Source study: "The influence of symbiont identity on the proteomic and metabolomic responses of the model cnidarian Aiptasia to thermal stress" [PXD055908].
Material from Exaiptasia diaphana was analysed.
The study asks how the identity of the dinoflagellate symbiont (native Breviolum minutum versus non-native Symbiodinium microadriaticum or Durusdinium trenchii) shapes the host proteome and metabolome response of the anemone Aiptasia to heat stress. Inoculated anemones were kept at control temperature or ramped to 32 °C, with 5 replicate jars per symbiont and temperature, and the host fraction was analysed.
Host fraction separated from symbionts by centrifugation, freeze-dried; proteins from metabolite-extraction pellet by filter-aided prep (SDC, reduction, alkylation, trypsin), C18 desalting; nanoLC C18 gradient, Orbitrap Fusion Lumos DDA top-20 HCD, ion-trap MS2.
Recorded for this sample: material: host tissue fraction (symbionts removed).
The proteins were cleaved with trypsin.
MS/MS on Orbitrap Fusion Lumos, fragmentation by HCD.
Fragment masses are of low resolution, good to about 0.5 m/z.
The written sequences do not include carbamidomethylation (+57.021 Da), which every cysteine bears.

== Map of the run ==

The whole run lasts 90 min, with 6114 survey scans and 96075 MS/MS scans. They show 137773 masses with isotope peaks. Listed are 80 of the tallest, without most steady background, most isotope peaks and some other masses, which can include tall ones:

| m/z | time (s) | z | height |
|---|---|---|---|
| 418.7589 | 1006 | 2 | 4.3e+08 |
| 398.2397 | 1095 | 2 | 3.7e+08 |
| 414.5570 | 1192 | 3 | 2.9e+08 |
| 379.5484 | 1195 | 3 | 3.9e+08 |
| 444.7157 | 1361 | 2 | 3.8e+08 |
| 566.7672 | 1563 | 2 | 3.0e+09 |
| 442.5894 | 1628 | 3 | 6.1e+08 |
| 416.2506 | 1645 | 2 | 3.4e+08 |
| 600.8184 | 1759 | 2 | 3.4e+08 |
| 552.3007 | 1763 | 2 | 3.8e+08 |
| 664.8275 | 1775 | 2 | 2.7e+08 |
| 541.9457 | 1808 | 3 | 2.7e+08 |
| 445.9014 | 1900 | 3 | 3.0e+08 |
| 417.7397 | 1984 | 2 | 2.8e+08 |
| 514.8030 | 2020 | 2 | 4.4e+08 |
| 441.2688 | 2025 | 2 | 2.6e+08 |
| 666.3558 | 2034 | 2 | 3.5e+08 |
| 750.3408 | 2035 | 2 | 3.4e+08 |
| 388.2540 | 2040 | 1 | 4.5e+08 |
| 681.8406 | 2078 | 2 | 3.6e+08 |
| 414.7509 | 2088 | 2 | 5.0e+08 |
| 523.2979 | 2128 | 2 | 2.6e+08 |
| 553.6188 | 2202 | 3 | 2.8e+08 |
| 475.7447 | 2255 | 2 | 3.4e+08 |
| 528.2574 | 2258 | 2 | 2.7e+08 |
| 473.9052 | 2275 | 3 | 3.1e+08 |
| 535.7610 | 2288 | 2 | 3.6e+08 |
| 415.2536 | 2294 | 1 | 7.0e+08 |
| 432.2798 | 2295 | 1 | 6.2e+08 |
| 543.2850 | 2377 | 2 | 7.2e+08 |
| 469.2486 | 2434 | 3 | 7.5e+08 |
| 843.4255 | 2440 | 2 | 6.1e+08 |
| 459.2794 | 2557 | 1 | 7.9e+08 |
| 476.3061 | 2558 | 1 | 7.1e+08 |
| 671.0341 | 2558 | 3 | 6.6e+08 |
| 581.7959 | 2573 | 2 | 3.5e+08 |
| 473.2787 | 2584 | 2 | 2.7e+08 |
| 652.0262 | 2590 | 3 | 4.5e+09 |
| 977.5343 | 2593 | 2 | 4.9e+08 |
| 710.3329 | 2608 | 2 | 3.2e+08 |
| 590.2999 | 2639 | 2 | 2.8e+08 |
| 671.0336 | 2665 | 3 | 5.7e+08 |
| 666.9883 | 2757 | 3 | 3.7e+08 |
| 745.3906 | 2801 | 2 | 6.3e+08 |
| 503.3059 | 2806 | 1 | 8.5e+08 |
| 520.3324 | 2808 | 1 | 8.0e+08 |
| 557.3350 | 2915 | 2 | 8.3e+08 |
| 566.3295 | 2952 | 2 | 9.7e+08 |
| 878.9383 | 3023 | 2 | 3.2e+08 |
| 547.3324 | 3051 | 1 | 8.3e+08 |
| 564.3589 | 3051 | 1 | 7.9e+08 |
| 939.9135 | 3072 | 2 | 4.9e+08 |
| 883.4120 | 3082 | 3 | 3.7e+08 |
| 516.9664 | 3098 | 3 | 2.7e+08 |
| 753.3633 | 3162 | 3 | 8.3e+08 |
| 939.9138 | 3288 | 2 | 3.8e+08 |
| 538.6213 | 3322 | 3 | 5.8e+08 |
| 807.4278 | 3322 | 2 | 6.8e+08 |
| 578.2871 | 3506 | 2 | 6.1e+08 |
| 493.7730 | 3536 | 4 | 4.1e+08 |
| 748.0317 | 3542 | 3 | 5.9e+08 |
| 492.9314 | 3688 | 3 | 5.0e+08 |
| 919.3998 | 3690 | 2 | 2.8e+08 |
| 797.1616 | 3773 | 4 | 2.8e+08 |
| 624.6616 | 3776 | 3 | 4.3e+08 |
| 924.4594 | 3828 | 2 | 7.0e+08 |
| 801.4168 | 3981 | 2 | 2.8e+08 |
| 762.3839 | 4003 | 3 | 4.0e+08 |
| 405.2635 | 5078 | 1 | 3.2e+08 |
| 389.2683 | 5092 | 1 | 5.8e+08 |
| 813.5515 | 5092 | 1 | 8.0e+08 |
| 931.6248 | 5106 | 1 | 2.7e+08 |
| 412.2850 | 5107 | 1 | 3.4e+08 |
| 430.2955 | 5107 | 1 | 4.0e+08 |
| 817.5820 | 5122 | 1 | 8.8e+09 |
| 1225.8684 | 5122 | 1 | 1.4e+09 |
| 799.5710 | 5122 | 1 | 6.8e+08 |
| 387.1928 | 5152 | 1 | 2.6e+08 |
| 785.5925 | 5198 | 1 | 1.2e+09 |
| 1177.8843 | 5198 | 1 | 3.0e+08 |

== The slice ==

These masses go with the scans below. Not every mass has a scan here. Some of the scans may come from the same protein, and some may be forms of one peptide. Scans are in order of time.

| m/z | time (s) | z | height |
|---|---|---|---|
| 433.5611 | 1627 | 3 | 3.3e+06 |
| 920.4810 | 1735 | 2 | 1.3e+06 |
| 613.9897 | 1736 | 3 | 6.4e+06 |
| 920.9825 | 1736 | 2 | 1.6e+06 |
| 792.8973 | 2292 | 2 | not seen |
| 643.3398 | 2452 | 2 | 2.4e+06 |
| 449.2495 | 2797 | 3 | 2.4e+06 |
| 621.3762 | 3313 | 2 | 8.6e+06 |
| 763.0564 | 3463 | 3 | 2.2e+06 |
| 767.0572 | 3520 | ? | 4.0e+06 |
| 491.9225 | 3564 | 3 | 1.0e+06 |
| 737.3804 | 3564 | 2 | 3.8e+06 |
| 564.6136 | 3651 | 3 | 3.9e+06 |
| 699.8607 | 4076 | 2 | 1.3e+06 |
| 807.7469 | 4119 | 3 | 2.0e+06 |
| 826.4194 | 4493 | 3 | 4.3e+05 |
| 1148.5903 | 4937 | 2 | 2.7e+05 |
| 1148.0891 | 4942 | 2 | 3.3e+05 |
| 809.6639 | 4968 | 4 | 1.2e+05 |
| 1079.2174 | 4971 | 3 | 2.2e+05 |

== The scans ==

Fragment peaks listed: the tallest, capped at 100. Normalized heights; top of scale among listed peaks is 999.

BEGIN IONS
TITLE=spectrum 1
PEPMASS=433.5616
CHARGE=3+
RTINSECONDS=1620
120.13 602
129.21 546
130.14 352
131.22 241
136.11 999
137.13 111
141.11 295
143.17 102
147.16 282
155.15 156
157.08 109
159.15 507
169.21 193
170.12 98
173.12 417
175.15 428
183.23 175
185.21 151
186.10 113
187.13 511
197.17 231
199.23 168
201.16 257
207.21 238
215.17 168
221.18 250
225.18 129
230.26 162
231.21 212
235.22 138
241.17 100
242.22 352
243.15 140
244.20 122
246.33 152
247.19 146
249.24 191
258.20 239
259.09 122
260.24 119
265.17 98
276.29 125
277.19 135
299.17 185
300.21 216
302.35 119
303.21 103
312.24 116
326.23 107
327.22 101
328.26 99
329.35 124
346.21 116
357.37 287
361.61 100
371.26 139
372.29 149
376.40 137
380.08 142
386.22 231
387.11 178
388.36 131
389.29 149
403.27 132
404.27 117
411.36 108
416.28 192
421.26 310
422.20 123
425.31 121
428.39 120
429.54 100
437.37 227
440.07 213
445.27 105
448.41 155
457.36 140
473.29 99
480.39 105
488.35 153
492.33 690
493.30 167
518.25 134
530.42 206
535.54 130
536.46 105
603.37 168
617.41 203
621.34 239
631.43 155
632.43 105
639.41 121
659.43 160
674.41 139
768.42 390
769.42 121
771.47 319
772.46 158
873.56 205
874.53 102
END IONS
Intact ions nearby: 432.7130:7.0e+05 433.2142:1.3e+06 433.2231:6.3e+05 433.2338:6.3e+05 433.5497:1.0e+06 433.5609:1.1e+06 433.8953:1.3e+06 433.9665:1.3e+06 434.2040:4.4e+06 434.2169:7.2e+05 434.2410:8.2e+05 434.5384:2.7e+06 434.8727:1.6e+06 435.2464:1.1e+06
Putative peptide: DGGPVDVENLKR
Est. probability: 0.90
Protein: Major facilitator superfamily (MFS) profile domain-containing protein (A0A913X1K9)
Peak assignments:
b2 173.12
y1 175.15
y3 416.28
y7^2 437.37
y4 530.42
y9^2 535.54
y5 659.43
y7 873.56
y7+i 874.53

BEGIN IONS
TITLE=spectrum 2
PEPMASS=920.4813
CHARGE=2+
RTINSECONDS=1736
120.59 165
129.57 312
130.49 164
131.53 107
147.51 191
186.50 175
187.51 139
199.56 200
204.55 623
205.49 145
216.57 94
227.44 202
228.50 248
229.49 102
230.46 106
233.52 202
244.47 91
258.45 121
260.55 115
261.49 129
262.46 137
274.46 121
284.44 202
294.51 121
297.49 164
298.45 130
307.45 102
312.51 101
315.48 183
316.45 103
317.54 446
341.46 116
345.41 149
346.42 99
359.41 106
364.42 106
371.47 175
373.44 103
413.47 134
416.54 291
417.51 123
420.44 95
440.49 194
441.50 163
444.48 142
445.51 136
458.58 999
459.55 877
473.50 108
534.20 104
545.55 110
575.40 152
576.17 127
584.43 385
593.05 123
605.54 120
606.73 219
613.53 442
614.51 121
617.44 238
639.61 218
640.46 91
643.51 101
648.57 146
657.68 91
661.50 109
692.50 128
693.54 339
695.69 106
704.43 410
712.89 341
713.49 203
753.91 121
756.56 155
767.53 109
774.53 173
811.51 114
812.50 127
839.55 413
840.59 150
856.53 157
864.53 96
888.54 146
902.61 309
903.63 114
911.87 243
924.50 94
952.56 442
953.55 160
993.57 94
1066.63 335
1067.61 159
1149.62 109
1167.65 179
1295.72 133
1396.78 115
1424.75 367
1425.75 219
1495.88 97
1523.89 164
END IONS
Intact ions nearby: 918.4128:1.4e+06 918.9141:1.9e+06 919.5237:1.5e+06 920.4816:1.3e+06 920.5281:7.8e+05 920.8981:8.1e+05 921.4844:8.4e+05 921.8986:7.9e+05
Putative peptide: VRDQNPELNTQEVIGK
Est. probability: 0.99
Protein: HMG box domain-containing protein (A0A913WQK3)
Peak assignments:
y2 204.55
y3 317.54
b3 371.47
y4 416.54
y5 545.55
b10^2 584.43
b5 613.53
b5+i 614.51
b6-18 692.50
b6-17 693.54
b12^2 712.89
y7-18 756.56
y7 774.53
a7 811.51
b7 839.55
b7+i 840.59
y8 888.54
prec-18^2 911.87
b8 952.56
b8+i 953.55
b9 1066.63
b9+i 1067.61
b10 1167.65
b11 1295.72
b12 1424.75
b12+i 1425.75
b13 1523.89

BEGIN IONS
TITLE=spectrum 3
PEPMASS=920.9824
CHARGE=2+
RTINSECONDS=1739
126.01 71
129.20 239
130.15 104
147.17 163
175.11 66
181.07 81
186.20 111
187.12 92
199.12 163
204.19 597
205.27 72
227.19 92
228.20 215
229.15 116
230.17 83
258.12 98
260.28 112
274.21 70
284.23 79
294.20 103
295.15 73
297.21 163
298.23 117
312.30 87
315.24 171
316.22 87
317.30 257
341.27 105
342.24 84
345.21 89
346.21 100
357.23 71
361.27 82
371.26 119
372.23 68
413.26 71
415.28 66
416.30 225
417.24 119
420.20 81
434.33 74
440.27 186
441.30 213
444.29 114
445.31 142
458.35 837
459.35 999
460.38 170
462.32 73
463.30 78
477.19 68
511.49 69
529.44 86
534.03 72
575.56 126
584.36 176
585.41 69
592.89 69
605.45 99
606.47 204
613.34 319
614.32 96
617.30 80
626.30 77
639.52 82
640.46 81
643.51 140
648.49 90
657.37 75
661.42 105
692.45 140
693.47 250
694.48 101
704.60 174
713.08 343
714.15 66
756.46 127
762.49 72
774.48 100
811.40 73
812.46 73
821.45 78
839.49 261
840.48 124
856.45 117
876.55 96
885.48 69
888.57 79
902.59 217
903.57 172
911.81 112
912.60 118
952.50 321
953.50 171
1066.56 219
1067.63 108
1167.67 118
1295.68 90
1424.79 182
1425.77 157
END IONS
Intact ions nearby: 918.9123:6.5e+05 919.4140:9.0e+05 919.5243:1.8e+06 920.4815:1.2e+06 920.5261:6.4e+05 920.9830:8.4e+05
Putative peptide: VRDQNPELNTQEVIGK selected as M+1
Est. probability: 0.99
Protein: HMG box domain-containing protein (A0A913WQK3)
Peak assignments:
y1-18 129.20
y1 147.17
y2-18 186.20
y2 204.19
a2 228.20
y3 317.30
b3 371.26
y4 416.30
b5 613.34
b5+i 614.32
b6-18 692.45
b12^2 713.08
y7-18 756.46
b13^2 762.49
y7 774.48
a7 811.40
b7-18 821.45
b7 839.49
b7+i 840.48
y8 888.57
prec-18^2 911.81
b8 952.50
b8+i 953.50
b9 1066.56
b9+i 1067.63
b10 1167.67
b11 1295.68
b12 1424.79
b12+i 1425.77

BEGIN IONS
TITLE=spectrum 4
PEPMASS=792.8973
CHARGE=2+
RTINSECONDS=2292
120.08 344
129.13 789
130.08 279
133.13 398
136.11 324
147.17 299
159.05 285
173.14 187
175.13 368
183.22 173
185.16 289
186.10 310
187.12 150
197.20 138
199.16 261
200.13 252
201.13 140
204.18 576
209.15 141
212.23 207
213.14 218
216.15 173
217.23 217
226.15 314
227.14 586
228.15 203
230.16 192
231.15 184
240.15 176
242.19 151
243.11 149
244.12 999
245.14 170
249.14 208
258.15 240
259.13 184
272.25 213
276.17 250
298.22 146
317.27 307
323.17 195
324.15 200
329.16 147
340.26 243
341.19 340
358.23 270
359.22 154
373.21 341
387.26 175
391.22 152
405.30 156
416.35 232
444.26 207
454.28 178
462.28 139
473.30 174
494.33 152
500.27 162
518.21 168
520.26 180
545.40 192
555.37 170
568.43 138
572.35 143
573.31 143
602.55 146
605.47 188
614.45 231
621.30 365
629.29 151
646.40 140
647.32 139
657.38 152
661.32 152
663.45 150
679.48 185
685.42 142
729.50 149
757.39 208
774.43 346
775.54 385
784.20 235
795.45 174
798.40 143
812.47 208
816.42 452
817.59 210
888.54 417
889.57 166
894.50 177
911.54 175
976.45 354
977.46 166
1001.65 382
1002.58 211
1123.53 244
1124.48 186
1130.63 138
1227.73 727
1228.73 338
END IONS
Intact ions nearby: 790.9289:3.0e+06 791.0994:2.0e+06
Relative to scan 2, this peptide measures about 255.17 Da lighter. The peaks in common include that scan's y2, y3, y4, y5, y7 and y8. Moved by the same mass: that scan's b5 to 358.23 (b3 here).
Putative peptide: DQNPELNTQEVIGK
Est. probability: 0.98
Protein: HMG box domain-containing protein (A0A913WQK3)
Peak assignments:
y1-18 129.13
y1 147.17
y2-18 186.10
y2 204.18
a2 216.15
b2-18 226.15
b2-17 227.14
b2 244.12
y3 317.27
b3-18 340.26
b3-17 341.19
b3 358.23
y4 416.35
y5 545.40
y11^2 614.45
y7 774.43
prec-18^2 784.20
y8 888.54
y8+i 889.57
b8-18 894.50
y9 1001.65
y9+i 1002.58
y10 1130.63
y11 1227.73
y11+i 1228.73

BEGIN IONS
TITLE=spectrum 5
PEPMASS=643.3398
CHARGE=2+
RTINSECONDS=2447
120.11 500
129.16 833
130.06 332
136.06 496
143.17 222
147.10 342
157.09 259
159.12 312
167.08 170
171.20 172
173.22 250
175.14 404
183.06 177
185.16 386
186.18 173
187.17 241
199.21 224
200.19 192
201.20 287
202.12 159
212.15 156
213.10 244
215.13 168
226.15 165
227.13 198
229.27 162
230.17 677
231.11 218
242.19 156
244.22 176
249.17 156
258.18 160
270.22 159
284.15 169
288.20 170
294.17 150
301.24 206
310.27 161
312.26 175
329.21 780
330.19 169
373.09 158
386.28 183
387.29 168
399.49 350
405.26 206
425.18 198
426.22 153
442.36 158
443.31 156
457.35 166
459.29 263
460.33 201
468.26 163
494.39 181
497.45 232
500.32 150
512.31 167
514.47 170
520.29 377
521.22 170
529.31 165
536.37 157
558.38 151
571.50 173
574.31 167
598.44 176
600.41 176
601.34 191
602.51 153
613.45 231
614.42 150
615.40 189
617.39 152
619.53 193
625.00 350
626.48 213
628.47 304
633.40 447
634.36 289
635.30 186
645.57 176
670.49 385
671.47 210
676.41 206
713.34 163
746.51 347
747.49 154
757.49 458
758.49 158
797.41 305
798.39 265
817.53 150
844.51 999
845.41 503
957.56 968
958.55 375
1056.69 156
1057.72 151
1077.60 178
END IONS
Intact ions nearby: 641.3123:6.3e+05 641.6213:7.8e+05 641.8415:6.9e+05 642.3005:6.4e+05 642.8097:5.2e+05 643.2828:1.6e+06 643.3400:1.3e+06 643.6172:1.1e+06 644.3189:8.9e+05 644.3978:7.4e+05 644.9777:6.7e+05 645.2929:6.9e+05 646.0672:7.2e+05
Putative peptide: NDVLSSGPEVLR
Est. probability: 0.99
Protein: Uncharacterized protein (A0A913WW99)
Peak assignments:
y1 175.14
b2-18 212.15
b2-17 213.10
b2 230.17
y2-18 270.22
y2 288.20
a3 301.24
b3-17 312.26
b3 329.21
y3 387.29
b4-17 425.18
b4 442.36
b5-17 512.31
b5 529.31
y5 613.45
y6 670.49
y6+i 671.47
y7 757.49
y7+i 758.49
y8 844.51
y8+i 845.41
y9 957.56
y9+i 958.55
y10 1056.69

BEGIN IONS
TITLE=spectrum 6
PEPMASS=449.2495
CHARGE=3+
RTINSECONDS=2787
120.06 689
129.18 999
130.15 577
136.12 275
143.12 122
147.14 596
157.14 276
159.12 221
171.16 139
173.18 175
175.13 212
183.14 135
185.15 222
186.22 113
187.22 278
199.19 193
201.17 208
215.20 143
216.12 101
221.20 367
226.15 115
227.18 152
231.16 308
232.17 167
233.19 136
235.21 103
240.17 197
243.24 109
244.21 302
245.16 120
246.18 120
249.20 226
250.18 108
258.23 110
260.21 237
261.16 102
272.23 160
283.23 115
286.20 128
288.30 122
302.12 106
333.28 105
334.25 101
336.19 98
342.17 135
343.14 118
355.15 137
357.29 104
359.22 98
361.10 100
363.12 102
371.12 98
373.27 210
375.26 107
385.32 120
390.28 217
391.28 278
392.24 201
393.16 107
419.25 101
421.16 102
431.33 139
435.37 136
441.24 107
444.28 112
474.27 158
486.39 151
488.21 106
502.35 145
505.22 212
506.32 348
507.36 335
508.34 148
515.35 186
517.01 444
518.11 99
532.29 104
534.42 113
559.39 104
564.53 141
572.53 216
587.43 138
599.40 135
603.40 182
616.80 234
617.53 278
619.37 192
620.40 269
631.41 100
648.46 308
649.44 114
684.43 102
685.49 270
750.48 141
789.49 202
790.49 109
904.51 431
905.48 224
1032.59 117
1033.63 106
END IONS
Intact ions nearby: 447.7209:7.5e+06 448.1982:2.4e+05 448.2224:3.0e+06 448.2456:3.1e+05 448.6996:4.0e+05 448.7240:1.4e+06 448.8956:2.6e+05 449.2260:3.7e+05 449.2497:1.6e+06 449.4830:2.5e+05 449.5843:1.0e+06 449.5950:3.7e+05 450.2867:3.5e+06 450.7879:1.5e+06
Putative peptide: IAEKDWTEILK
Est. probability: 0.99
Protein: S-methyl-5'-thioadenosine phosphorylase (A0A913YCX1)
Peak assignments:
y1-18 129.18
y1 147.14
a2 157.14
immonium W 159.12
b2 185.15
y2 260.21
a3 286.20
y5^2 302.12
y3 373.27
y4 502.35
y8^2 517.01
y5 603.40
y10^2 616.80
y6 789.49
y6+i 790.49
y7 904.51
y7+i 905.48
y8 1032.59

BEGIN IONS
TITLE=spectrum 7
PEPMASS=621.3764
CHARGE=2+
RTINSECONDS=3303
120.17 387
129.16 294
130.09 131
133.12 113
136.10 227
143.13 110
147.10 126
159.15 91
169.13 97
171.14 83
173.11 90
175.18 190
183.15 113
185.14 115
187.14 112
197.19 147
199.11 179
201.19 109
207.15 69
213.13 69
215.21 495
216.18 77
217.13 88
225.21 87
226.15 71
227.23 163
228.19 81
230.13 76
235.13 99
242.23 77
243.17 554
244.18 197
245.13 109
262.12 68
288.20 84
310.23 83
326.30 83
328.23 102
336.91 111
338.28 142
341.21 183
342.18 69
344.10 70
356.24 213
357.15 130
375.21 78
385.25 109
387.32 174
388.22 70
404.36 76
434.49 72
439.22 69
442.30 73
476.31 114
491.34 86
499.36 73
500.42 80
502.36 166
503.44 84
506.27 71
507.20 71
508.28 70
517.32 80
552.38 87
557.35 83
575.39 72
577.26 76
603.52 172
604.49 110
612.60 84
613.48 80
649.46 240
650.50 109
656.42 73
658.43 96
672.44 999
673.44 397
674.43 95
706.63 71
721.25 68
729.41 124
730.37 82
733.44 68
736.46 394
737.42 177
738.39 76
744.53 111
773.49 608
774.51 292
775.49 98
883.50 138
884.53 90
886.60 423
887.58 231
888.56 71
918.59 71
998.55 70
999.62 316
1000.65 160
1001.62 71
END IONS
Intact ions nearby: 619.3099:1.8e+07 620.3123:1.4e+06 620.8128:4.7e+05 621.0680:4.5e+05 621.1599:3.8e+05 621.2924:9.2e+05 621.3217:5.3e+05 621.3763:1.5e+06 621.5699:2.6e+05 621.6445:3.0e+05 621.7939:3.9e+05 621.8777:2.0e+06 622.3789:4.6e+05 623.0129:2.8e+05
Putative peptide: ELLLTPVTISR
Est. probability: 0.99
Protein: Actin-related protein 2/3 complex subunit 4 (A0A913WUR9)
Peak assignments:
y1 175.18
a2 215.21
b2-18 225.21
b2 243.17
y2 262.12
y5^2 288.20
a3 328.23
y6^2 336.91
b3-18 338.28
b3 356.24
y3 375.21
y7^2 387.32
y4 476.31
y9^2 500.42
b5-18 552.38
y5-18 or y10^2 557.35
y5 575.39
prec-18^2 612.60
b6-18 649.46
b6-18+i 650.50
y6 672.44
y6+i 673.44
y7 773.49
y7+i 774.51
y8 886.60
y8+i 887.58
y9 999.62
y9+i 1000.65

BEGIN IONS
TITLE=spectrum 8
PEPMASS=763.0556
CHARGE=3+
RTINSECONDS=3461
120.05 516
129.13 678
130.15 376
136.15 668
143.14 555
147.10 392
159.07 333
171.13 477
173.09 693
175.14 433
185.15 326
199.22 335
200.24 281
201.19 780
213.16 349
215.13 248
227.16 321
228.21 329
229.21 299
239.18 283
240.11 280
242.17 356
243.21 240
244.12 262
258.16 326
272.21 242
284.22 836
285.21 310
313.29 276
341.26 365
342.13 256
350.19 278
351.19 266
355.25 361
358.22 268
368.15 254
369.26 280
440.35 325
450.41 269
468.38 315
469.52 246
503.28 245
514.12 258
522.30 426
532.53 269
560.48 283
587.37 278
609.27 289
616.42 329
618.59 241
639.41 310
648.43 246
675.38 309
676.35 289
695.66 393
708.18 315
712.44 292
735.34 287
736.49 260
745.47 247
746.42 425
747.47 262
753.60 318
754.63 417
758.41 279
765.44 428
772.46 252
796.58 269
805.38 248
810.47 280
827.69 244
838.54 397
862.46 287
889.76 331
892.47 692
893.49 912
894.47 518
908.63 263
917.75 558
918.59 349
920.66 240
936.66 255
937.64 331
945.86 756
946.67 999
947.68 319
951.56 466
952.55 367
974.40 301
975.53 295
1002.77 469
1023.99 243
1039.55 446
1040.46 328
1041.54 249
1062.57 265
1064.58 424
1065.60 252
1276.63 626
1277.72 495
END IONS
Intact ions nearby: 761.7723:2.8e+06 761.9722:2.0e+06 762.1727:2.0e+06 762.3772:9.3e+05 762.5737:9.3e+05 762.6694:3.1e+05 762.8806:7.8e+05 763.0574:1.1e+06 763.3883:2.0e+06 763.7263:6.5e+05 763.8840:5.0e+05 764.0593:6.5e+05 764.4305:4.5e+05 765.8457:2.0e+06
Putative peptide: IGIIGGTGIDNPDIFEDRQEK
Est. probability: 0.99
Protein: S-methyl-5'-thioadenosine phosphorylase (A0A913YCX1)
Peak assignments:
immonium F 120.05
y1-18 129.13
a2 143.14
y1 147.10
b2 171.13
b3 284.22
a4 369.26
y4 560.48
y5 675.38
y12^2 753.60
y14^2 838.54
y16-18^2 908.63
y16^2 917.75
y17^2 945.86
y7 951.56
y18^2 1002.77
y8 1064.58
y8+i 1065.60
y10 1276.63
y10+i 1277.72

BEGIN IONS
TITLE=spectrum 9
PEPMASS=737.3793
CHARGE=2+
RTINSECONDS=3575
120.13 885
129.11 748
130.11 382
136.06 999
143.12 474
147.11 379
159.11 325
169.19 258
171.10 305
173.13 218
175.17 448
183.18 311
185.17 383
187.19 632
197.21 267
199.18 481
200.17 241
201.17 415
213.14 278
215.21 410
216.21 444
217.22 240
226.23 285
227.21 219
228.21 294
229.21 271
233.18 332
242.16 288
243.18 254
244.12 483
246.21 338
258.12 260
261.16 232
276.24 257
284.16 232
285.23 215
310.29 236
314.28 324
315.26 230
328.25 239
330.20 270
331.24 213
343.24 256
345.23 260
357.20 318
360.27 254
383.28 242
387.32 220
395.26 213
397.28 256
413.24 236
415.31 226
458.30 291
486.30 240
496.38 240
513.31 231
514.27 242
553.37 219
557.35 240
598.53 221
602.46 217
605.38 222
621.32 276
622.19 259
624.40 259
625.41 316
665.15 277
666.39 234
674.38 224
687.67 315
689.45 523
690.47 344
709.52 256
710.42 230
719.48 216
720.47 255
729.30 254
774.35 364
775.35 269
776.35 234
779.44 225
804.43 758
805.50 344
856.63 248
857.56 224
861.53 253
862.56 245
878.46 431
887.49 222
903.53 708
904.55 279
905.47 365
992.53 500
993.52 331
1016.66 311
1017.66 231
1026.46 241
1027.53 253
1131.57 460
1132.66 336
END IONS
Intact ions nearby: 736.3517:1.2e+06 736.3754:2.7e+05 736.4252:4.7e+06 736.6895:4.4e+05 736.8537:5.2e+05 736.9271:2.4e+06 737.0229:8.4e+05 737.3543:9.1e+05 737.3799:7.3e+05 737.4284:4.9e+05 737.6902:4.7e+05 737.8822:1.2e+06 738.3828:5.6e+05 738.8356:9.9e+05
Putative peptide: TLQDLVDSEINAR
Est. probability: 0.99
Protein: Glycolipid transfer protein domain-containing protein (A0A913XVU1)
Peak assignments:
y1 175.17
a2 187.19
b2-18 197.21
b2 215.21
y2-18 228.21
y2 246.21
b3 343.24
y6^2 345.23
y3 360.27
b4 458.30
b5-18 553.37
y5 602.46
y6 689.45
y7 804.43
y7+i 805.50
y8 903.53
y8+i 904.55
y9 1016.66
y9+i 1017.66
y10 1131.57
y10+i 1132.66

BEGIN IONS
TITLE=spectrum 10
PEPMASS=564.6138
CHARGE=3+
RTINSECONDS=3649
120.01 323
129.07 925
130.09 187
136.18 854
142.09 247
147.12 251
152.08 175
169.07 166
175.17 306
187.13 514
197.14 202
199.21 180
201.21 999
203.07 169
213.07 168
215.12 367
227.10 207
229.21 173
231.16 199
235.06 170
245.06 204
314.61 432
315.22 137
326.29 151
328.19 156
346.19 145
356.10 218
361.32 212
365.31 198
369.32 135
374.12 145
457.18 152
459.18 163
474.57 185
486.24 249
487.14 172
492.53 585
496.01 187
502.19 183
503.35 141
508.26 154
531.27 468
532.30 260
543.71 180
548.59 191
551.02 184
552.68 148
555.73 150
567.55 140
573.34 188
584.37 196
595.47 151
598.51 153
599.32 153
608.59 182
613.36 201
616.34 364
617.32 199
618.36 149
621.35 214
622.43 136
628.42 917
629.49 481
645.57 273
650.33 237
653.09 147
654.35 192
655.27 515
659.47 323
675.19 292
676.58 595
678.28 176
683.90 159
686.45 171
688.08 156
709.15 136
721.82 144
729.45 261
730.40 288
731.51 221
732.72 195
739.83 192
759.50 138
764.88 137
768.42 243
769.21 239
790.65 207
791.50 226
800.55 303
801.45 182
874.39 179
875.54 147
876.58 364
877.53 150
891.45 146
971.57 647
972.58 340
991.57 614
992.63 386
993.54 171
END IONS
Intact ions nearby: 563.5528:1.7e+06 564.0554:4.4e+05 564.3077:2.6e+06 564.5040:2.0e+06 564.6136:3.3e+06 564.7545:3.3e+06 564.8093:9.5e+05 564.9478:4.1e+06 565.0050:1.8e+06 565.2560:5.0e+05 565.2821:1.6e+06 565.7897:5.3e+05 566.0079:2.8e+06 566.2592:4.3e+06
Putative peptide: LTEDEIDFLNHFAK
Est. probability: 0.99
Protein: HMG box domain-containing protein (A0A913WQK3)
Peak assignments:
immonium F 120.01
y1-18 129.07
y1 147.12
a2 187.13
b2-18 197.14
b2 215.12
y3 365.31
b4 459.18
y4 502.19
y5 616.34
y11^2 675.19
y6 729.45
y7 876.58
y7+i 877.53
y8 991.57
y8+i 992.63

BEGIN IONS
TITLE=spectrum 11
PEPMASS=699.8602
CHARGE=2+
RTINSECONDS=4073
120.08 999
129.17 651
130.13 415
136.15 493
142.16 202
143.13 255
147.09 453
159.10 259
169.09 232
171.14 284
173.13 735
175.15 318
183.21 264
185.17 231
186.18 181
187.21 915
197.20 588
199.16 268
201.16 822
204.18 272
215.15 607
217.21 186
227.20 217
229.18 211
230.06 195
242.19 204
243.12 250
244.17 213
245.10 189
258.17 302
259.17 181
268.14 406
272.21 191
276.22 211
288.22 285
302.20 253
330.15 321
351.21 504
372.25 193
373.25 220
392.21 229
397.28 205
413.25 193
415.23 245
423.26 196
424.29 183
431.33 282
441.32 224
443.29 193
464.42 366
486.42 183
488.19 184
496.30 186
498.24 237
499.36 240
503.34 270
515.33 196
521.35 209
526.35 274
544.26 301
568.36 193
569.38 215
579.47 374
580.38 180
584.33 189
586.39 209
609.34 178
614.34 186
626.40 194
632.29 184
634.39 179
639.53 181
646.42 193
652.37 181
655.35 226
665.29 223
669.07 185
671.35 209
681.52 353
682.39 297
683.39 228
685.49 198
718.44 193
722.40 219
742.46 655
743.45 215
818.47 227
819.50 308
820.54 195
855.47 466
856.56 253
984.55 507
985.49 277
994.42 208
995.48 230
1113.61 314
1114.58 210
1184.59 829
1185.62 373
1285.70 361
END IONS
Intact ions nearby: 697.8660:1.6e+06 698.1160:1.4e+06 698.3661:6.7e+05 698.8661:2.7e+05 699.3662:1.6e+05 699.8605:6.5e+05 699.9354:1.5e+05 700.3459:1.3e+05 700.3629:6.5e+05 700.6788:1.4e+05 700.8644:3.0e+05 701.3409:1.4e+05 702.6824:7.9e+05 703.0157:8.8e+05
Putative peptide: ITAEELYDIFGK
Est. probability: 0.99
Protein: RRM domain-containing protein (A0A913X162)
Peak assignments:
immonium F 120.08
y1-18 129.17
immonium Y 136.15
y1 147.09
a2 187.21
b2-18 197.20
y2 204.18
b2 215.15
a3 258.17
b3-18 268.14
y3 351.21
b4-18 397.28
b4 415.23
y4 464.42
b5-18 526.35
b5 544.26
y5 579.47
y5+i 580.38
y6 742.46
y6+i 743.45
y7 855.47
y7+i 856.56
y8 984.55
y8+i 985.49
y9 1113.61
y9+i 1114.58
y10 1184.59
y10+i 1185.62
y11 1285.70

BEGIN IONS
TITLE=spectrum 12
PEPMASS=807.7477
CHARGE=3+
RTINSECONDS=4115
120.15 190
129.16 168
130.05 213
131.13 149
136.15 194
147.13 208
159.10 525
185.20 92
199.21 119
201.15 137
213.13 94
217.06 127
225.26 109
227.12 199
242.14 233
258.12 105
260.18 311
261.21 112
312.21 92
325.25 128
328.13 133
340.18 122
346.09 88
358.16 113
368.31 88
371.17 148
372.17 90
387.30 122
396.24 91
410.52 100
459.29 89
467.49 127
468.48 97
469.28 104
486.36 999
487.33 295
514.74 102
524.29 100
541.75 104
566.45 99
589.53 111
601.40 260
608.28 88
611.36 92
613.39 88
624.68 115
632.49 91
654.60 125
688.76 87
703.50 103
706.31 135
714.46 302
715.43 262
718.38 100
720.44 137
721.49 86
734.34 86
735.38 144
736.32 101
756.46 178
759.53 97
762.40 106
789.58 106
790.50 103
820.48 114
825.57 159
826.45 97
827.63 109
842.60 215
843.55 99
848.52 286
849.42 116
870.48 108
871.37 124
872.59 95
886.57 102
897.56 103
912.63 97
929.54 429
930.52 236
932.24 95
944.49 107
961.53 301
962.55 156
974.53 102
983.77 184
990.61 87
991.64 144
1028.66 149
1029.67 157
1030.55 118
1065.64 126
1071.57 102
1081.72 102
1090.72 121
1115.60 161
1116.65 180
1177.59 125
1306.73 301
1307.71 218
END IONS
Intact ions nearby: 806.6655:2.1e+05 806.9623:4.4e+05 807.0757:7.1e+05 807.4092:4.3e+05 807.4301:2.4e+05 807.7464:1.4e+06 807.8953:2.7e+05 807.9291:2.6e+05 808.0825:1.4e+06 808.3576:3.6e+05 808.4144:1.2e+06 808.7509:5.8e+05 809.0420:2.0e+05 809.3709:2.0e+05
Putative peptide: LQELNHLISEEWSQLDPEIK
Est. probability: 0.99
Protein: HMG box domain-containing protein (A0A913WQK3)
Peak assignments:
y1-18 129.16
y1 147.13
immonium W 159.10
b2 or y2-18 242.14
y2 260.18
b6^2 368.31
b3 371.17
y4-17 469.28
y4 486.36
y4+i 487.33
b10^2 589.53
y5 601.40
y6 714.46
b6-17 718.38
b6 735.38
a7 820.48
y7 842.60
y7+i 843.55
b7 848.52
b7+i 849.42
y15^2 912.63
y8 929.54
y8+i 930.52
b8 961.53
b8+i 962.55
b18^2 or y18-18^2 1081.72
y18^2 1090.72
y9 1115.60
b10 1177.59
b11 1306.73
b11+i 1307.71

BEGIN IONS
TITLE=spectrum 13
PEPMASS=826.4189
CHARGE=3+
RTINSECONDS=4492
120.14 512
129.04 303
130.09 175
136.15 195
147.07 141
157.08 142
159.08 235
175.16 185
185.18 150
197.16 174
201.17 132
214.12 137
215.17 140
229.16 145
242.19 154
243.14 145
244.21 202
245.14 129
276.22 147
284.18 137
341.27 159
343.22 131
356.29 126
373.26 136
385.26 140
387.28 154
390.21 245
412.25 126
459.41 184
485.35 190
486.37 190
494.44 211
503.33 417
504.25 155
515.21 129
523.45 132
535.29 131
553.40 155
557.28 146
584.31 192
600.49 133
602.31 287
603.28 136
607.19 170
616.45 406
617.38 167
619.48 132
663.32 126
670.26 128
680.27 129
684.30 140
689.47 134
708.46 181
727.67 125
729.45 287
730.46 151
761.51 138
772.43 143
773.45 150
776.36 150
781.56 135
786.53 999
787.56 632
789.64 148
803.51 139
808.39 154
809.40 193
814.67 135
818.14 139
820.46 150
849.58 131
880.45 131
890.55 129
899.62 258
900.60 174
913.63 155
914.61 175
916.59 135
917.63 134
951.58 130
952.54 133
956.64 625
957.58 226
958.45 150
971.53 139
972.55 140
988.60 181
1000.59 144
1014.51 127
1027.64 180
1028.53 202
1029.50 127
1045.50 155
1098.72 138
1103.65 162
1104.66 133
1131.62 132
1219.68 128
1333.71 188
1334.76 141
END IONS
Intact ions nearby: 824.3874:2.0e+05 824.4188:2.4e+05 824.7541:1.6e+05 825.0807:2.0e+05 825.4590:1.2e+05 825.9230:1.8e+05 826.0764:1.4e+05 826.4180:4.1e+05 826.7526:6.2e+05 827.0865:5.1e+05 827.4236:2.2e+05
Putative peptide: QLTCVSNNAGVDDFGLGLLLNTR
Est. probability: 0.99
Protein: Succinyl-CoA:3-ketoacid-coenzyme A transferase (A0A913YI69)
Peak assignments:
immonium F 120.14
y1 175.16
b2 242.19
y2 276.22
b3 343.22
y3-17 373.26
y3 390.21
y4-18 or b4-18 485.35
y4 503.33
y4+i 504.25
b5-18 584.31
b5 602.31
b5+i 603.28
y5 616.45
y5+i 617.38
b6 689.47
y6 729.45
y6+i 730.46
b14^2 761.51
y7 786.53
y7+i 787.56
b7 803.51
y8 899.62
y8+i 900.60
y9 956.64
y9+i 957.58
b10-17 1028.53
b10-17+i 1029.50
b10 1045.50
y10 1103.65
y10+i 1104.66
y12 1333.71
y12+i 1334.76

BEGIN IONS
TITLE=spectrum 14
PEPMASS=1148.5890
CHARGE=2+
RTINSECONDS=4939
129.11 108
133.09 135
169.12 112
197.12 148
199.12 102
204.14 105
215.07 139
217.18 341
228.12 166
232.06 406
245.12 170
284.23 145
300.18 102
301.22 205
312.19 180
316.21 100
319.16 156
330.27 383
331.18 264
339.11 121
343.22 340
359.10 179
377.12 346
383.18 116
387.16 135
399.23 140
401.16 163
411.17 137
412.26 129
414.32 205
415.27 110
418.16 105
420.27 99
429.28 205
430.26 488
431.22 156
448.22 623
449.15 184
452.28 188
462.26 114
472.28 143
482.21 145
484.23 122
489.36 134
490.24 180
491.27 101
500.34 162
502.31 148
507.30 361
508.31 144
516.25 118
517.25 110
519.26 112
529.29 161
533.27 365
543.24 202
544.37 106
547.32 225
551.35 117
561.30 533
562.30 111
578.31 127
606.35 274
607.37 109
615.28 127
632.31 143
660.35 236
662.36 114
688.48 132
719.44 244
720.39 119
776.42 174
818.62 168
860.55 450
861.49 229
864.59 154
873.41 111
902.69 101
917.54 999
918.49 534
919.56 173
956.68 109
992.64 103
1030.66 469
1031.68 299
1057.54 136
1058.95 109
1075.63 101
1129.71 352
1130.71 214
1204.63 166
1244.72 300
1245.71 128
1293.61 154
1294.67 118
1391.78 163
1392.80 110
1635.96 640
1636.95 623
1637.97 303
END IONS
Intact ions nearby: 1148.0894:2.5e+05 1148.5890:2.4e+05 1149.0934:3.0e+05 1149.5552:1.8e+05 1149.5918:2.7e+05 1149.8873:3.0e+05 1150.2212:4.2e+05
Putative peptide: ACSEIVPFFDVLGPTTFAPVK selected as M+1
Est. probability: 0.99
Protein: Glycolipid transfer protein domain-containing protein (A0A913XVU1)
Peak assignments:
y1-18 129.11
a2 204.14
y2-18 228.12
b2 232.06
b3-18 301.22
b3 319.16
y3 343.22
y4 414.32
a4 420.27
b4-18 430.26
b4-18+i 431.22
b4 448.22
b4+i 449.15
a5 533.27
b5-18 543.24
b5 or y5 561.30
a6 632.31
b6 660.35
y6 662.36
y15^2 818.62
y8 860.55
y8+i 861.49
y9 917.54
y9+i 918.49
y10 1030.66
y10+i 1031.68
y11 1129.71
y11+i 1130.71
y12 1244.72
y12+i 1245.71
y13 1391.78
y13+i 1392.80
y15 1635.96
y15+i 1636.95

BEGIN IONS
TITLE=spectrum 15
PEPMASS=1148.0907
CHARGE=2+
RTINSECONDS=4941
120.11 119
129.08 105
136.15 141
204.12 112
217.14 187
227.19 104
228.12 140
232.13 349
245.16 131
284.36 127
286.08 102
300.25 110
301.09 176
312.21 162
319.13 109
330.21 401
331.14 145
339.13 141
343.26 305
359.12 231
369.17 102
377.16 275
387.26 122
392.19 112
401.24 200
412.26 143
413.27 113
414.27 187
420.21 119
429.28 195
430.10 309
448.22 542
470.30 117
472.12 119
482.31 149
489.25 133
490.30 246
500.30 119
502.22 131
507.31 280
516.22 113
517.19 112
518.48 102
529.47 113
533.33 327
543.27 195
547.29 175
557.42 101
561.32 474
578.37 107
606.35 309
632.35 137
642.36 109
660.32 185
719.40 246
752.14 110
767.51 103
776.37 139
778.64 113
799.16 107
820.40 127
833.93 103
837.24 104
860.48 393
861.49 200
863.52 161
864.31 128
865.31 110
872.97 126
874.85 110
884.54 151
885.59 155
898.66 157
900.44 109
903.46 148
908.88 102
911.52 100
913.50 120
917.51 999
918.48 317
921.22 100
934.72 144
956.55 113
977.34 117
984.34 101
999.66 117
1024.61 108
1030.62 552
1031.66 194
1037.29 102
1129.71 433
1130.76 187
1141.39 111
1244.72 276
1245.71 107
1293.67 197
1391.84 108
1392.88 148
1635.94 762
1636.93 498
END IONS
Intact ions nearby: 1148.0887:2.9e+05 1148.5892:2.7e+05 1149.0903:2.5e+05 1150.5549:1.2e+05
Putative peptide: ACSEIVPFFDVLGPTTFAPVK
Est. probability: 0.99
Protein: Glycolipid transfer protein domain-containing protein (A0A913XVU1)
Peak assignments:
immonium F 120.11
y1-18 129.08
a2 204.12
y2-18 228.12
b2 232.13
b3-18 301.09
b3 319.13
y3 343.26
y4 414.27
a4 420.21
b4-18 430.10
b4 448.22
a5 533.33
b5-18 543.27
y5 561.32
a6 632.35
b6-18 642.36
b6 660.32
y8 860.48
y8+i 861.49
y9 917.51
y9+i 918.48
y10 1030.62
y10+i 1031.66
y11 1129.71
y11+i 1130.76
y12 1244.72
y12+i 1245.71
y13 1391.84
y15 1635.94
y15+i 1636.93

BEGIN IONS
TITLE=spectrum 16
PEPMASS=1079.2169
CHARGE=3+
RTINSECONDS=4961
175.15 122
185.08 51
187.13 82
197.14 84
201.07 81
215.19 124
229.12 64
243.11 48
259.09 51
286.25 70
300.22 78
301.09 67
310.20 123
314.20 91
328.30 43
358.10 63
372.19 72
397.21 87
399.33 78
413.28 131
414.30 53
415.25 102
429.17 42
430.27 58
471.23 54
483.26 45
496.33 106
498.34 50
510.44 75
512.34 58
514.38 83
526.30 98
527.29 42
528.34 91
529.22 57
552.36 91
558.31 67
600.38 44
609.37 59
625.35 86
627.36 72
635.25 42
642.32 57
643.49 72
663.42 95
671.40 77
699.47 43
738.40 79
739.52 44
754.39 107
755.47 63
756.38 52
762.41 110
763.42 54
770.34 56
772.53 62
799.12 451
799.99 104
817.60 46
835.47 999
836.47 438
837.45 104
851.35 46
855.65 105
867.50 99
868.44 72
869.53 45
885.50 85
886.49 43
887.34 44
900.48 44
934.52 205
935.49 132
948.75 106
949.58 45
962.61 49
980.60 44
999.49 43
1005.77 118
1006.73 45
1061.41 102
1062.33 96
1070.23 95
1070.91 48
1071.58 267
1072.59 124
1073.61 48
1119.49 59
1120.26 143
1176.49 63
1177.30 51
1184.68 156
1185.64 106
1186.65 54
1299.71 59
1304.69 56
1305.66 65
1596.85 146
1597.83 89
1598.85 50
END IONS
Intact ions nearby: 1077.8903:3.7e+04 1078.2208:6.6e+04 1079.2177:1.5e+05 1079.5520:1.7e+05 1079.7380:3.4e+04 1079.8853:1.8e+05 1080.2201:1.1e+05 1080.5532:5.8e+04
Putative peptide: ITIAEVEEIVENGEIPAEDIHVPSVYVDR
Est. probability: 0.99
Protein: Succinyl-CoA:3-ketoacid-coenzyme A transferase (A0A913YI69)
Peak assignments:
y1 175.15
a2 187.13
b2-18 197.14
b2 215.19
a3 300.22
b3-18 310.20
b6^2 314.20
b3 328.30
y3-17 372.19
b4 399.33
b5 528.34
y4 552.36
b6-18 609.37
b6 627.36
y14^2 799.12
y7 835.47
y7+i 836.47
y15^2 855.65
b8-18 867.50
b8 885.50
b8+i 886.49
y8 934.52
y8+i 935.49
y17^2 948.75
b9-18 980.60
y18^2 1005.77
y19^2 1070.23
y9 1071.58
y9+i 1072.59
y20^2 1119.49
y10 1184.68
y10+i 1185.64
y11 1299.71
y14 1596.85
y14+i 1597.83

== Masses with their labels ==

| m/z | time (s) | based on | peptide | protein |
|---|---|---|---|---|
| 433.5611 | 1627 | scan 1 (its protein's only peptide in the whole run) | DGGPVDVENLKR | Major facilitator superfamily (MFS) profile domain-containing protein (A0A913X1K9) (rests on one peptide) |
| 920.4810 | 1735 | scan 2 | VRDQNPELNTQEVIGK | HMG box domain-containing protein (A0A913WQK3) |
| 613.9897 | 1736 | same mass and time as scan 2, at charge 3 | VRDQNPELNTQEVIGK | HMG box domain-containing protein (A0A913WQK3) |
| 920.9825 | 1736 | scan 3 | VRDQNPELNTQEVIGK selected as M+1 | HMG box domain-containing protein (A0A913WQK3) |
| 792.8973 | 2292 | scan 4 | DQNPELNTQEVIGK | HMG box domain-containing protein (A0A913WQK3) |
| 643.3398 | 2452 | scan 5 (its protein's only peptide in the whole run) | NDVLSSGPEVLR | Uncharacterized protein (A0A913WW99) (rests on one peptide) |
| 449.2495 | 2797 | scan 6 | IAEKDWTEILK | S-methyl-5'-thioadenosine phosphorylase (A0A913YCX1) |
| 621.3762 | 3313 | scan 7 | ELLLTPVTISR | Actin-related protein 2/3 complex subunit 4 (A0A913WUR9) |
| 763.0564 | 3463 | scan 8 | IGIIGGTGIDNPDIFEDRQEK | S-methyl-5'-thioadenosine phosphorylase (A0A913YCX1) |
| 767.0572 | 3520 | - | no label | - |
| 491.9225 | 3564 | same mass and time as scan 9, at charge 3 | TLQDLVDSEINAR | Glycolipid transfer protein domain-containing protein (A0A913XVU1) |
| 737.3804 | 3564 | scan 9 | TLQDLVDSEINAR | Glycolipid transfer protein domain-containing protein (A0A913XVU1) |
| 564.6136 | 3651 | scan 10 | LTEDEIDFLNHFAK | HMG box domain-containing protein (A0A913WQK3) |
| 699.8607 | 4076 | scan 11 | ITAEELYDIFGK | RRM domain-containing protein (A0A913X162) |
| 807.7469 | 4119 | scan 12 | LQELNHLISEEWSQLDPEIK | HMG box domain-containing protein (A0A913WQK3) |
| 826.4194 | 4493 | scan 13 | QLTCVSNNAGVDDFGLGLLLNTR | Succinyl-CoA:3-ketoacid-coenzyme A transferase (A0A913YI69) |
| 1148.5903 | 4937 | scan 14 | ACSEIVPFFDVLGPTTFAPVK selected as M+1 | Glycolipid transfer protein domain-containing protein (A0A913XVU1) |
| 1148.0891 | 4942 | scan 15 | ACSEIVPFFDVLGPTTFAPVK | Glycolipid transfer protein domain-containing protein (A0A913XVU1) |
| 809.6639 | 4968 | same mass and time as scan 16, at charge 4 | ITIAEVEEIVENGEIPAEDIHVPSVYVDR | Succinyl-CoA:3-ketoacid-coenzyme A transferase (A0A913YI69) |
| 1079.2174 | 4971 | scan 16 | ITIAEVEEIVENGEIPAEDIHVPSVYVDR | Succinyl-CoA:3-ketoacid-coenzyme A transferase (A0A913YI69) |

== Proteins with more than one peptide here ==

- Scans 2, 3, 4, 10 and 12: 4 peptides of HMG box domain-containing protein (A0A913WQK3). These scans cover residues 76-95, 135-150 and 188-201 of its 295 residues.
- Scans 6 and 8: 2 peptides of S-methyl-5'-thioadenosine phosphorylase (A0A913YCX1). These scans cover residues 25-45 and 272-282 of its 297 residues.
- Scans 9, 14 and 15: 2 peptides of Glycolipid transfer protein domain-containing protein (A0A913XVU1). These scans cover residues 28-48 and 71-83 of its 199 residues.
- Scans 13 and 16: 2 peptides of Succinyl-CoA:3-ketoacid-coenzyme A transferase (A0A913YI69). These scans cover residues 79-101 and 235-263 of its 513 residues.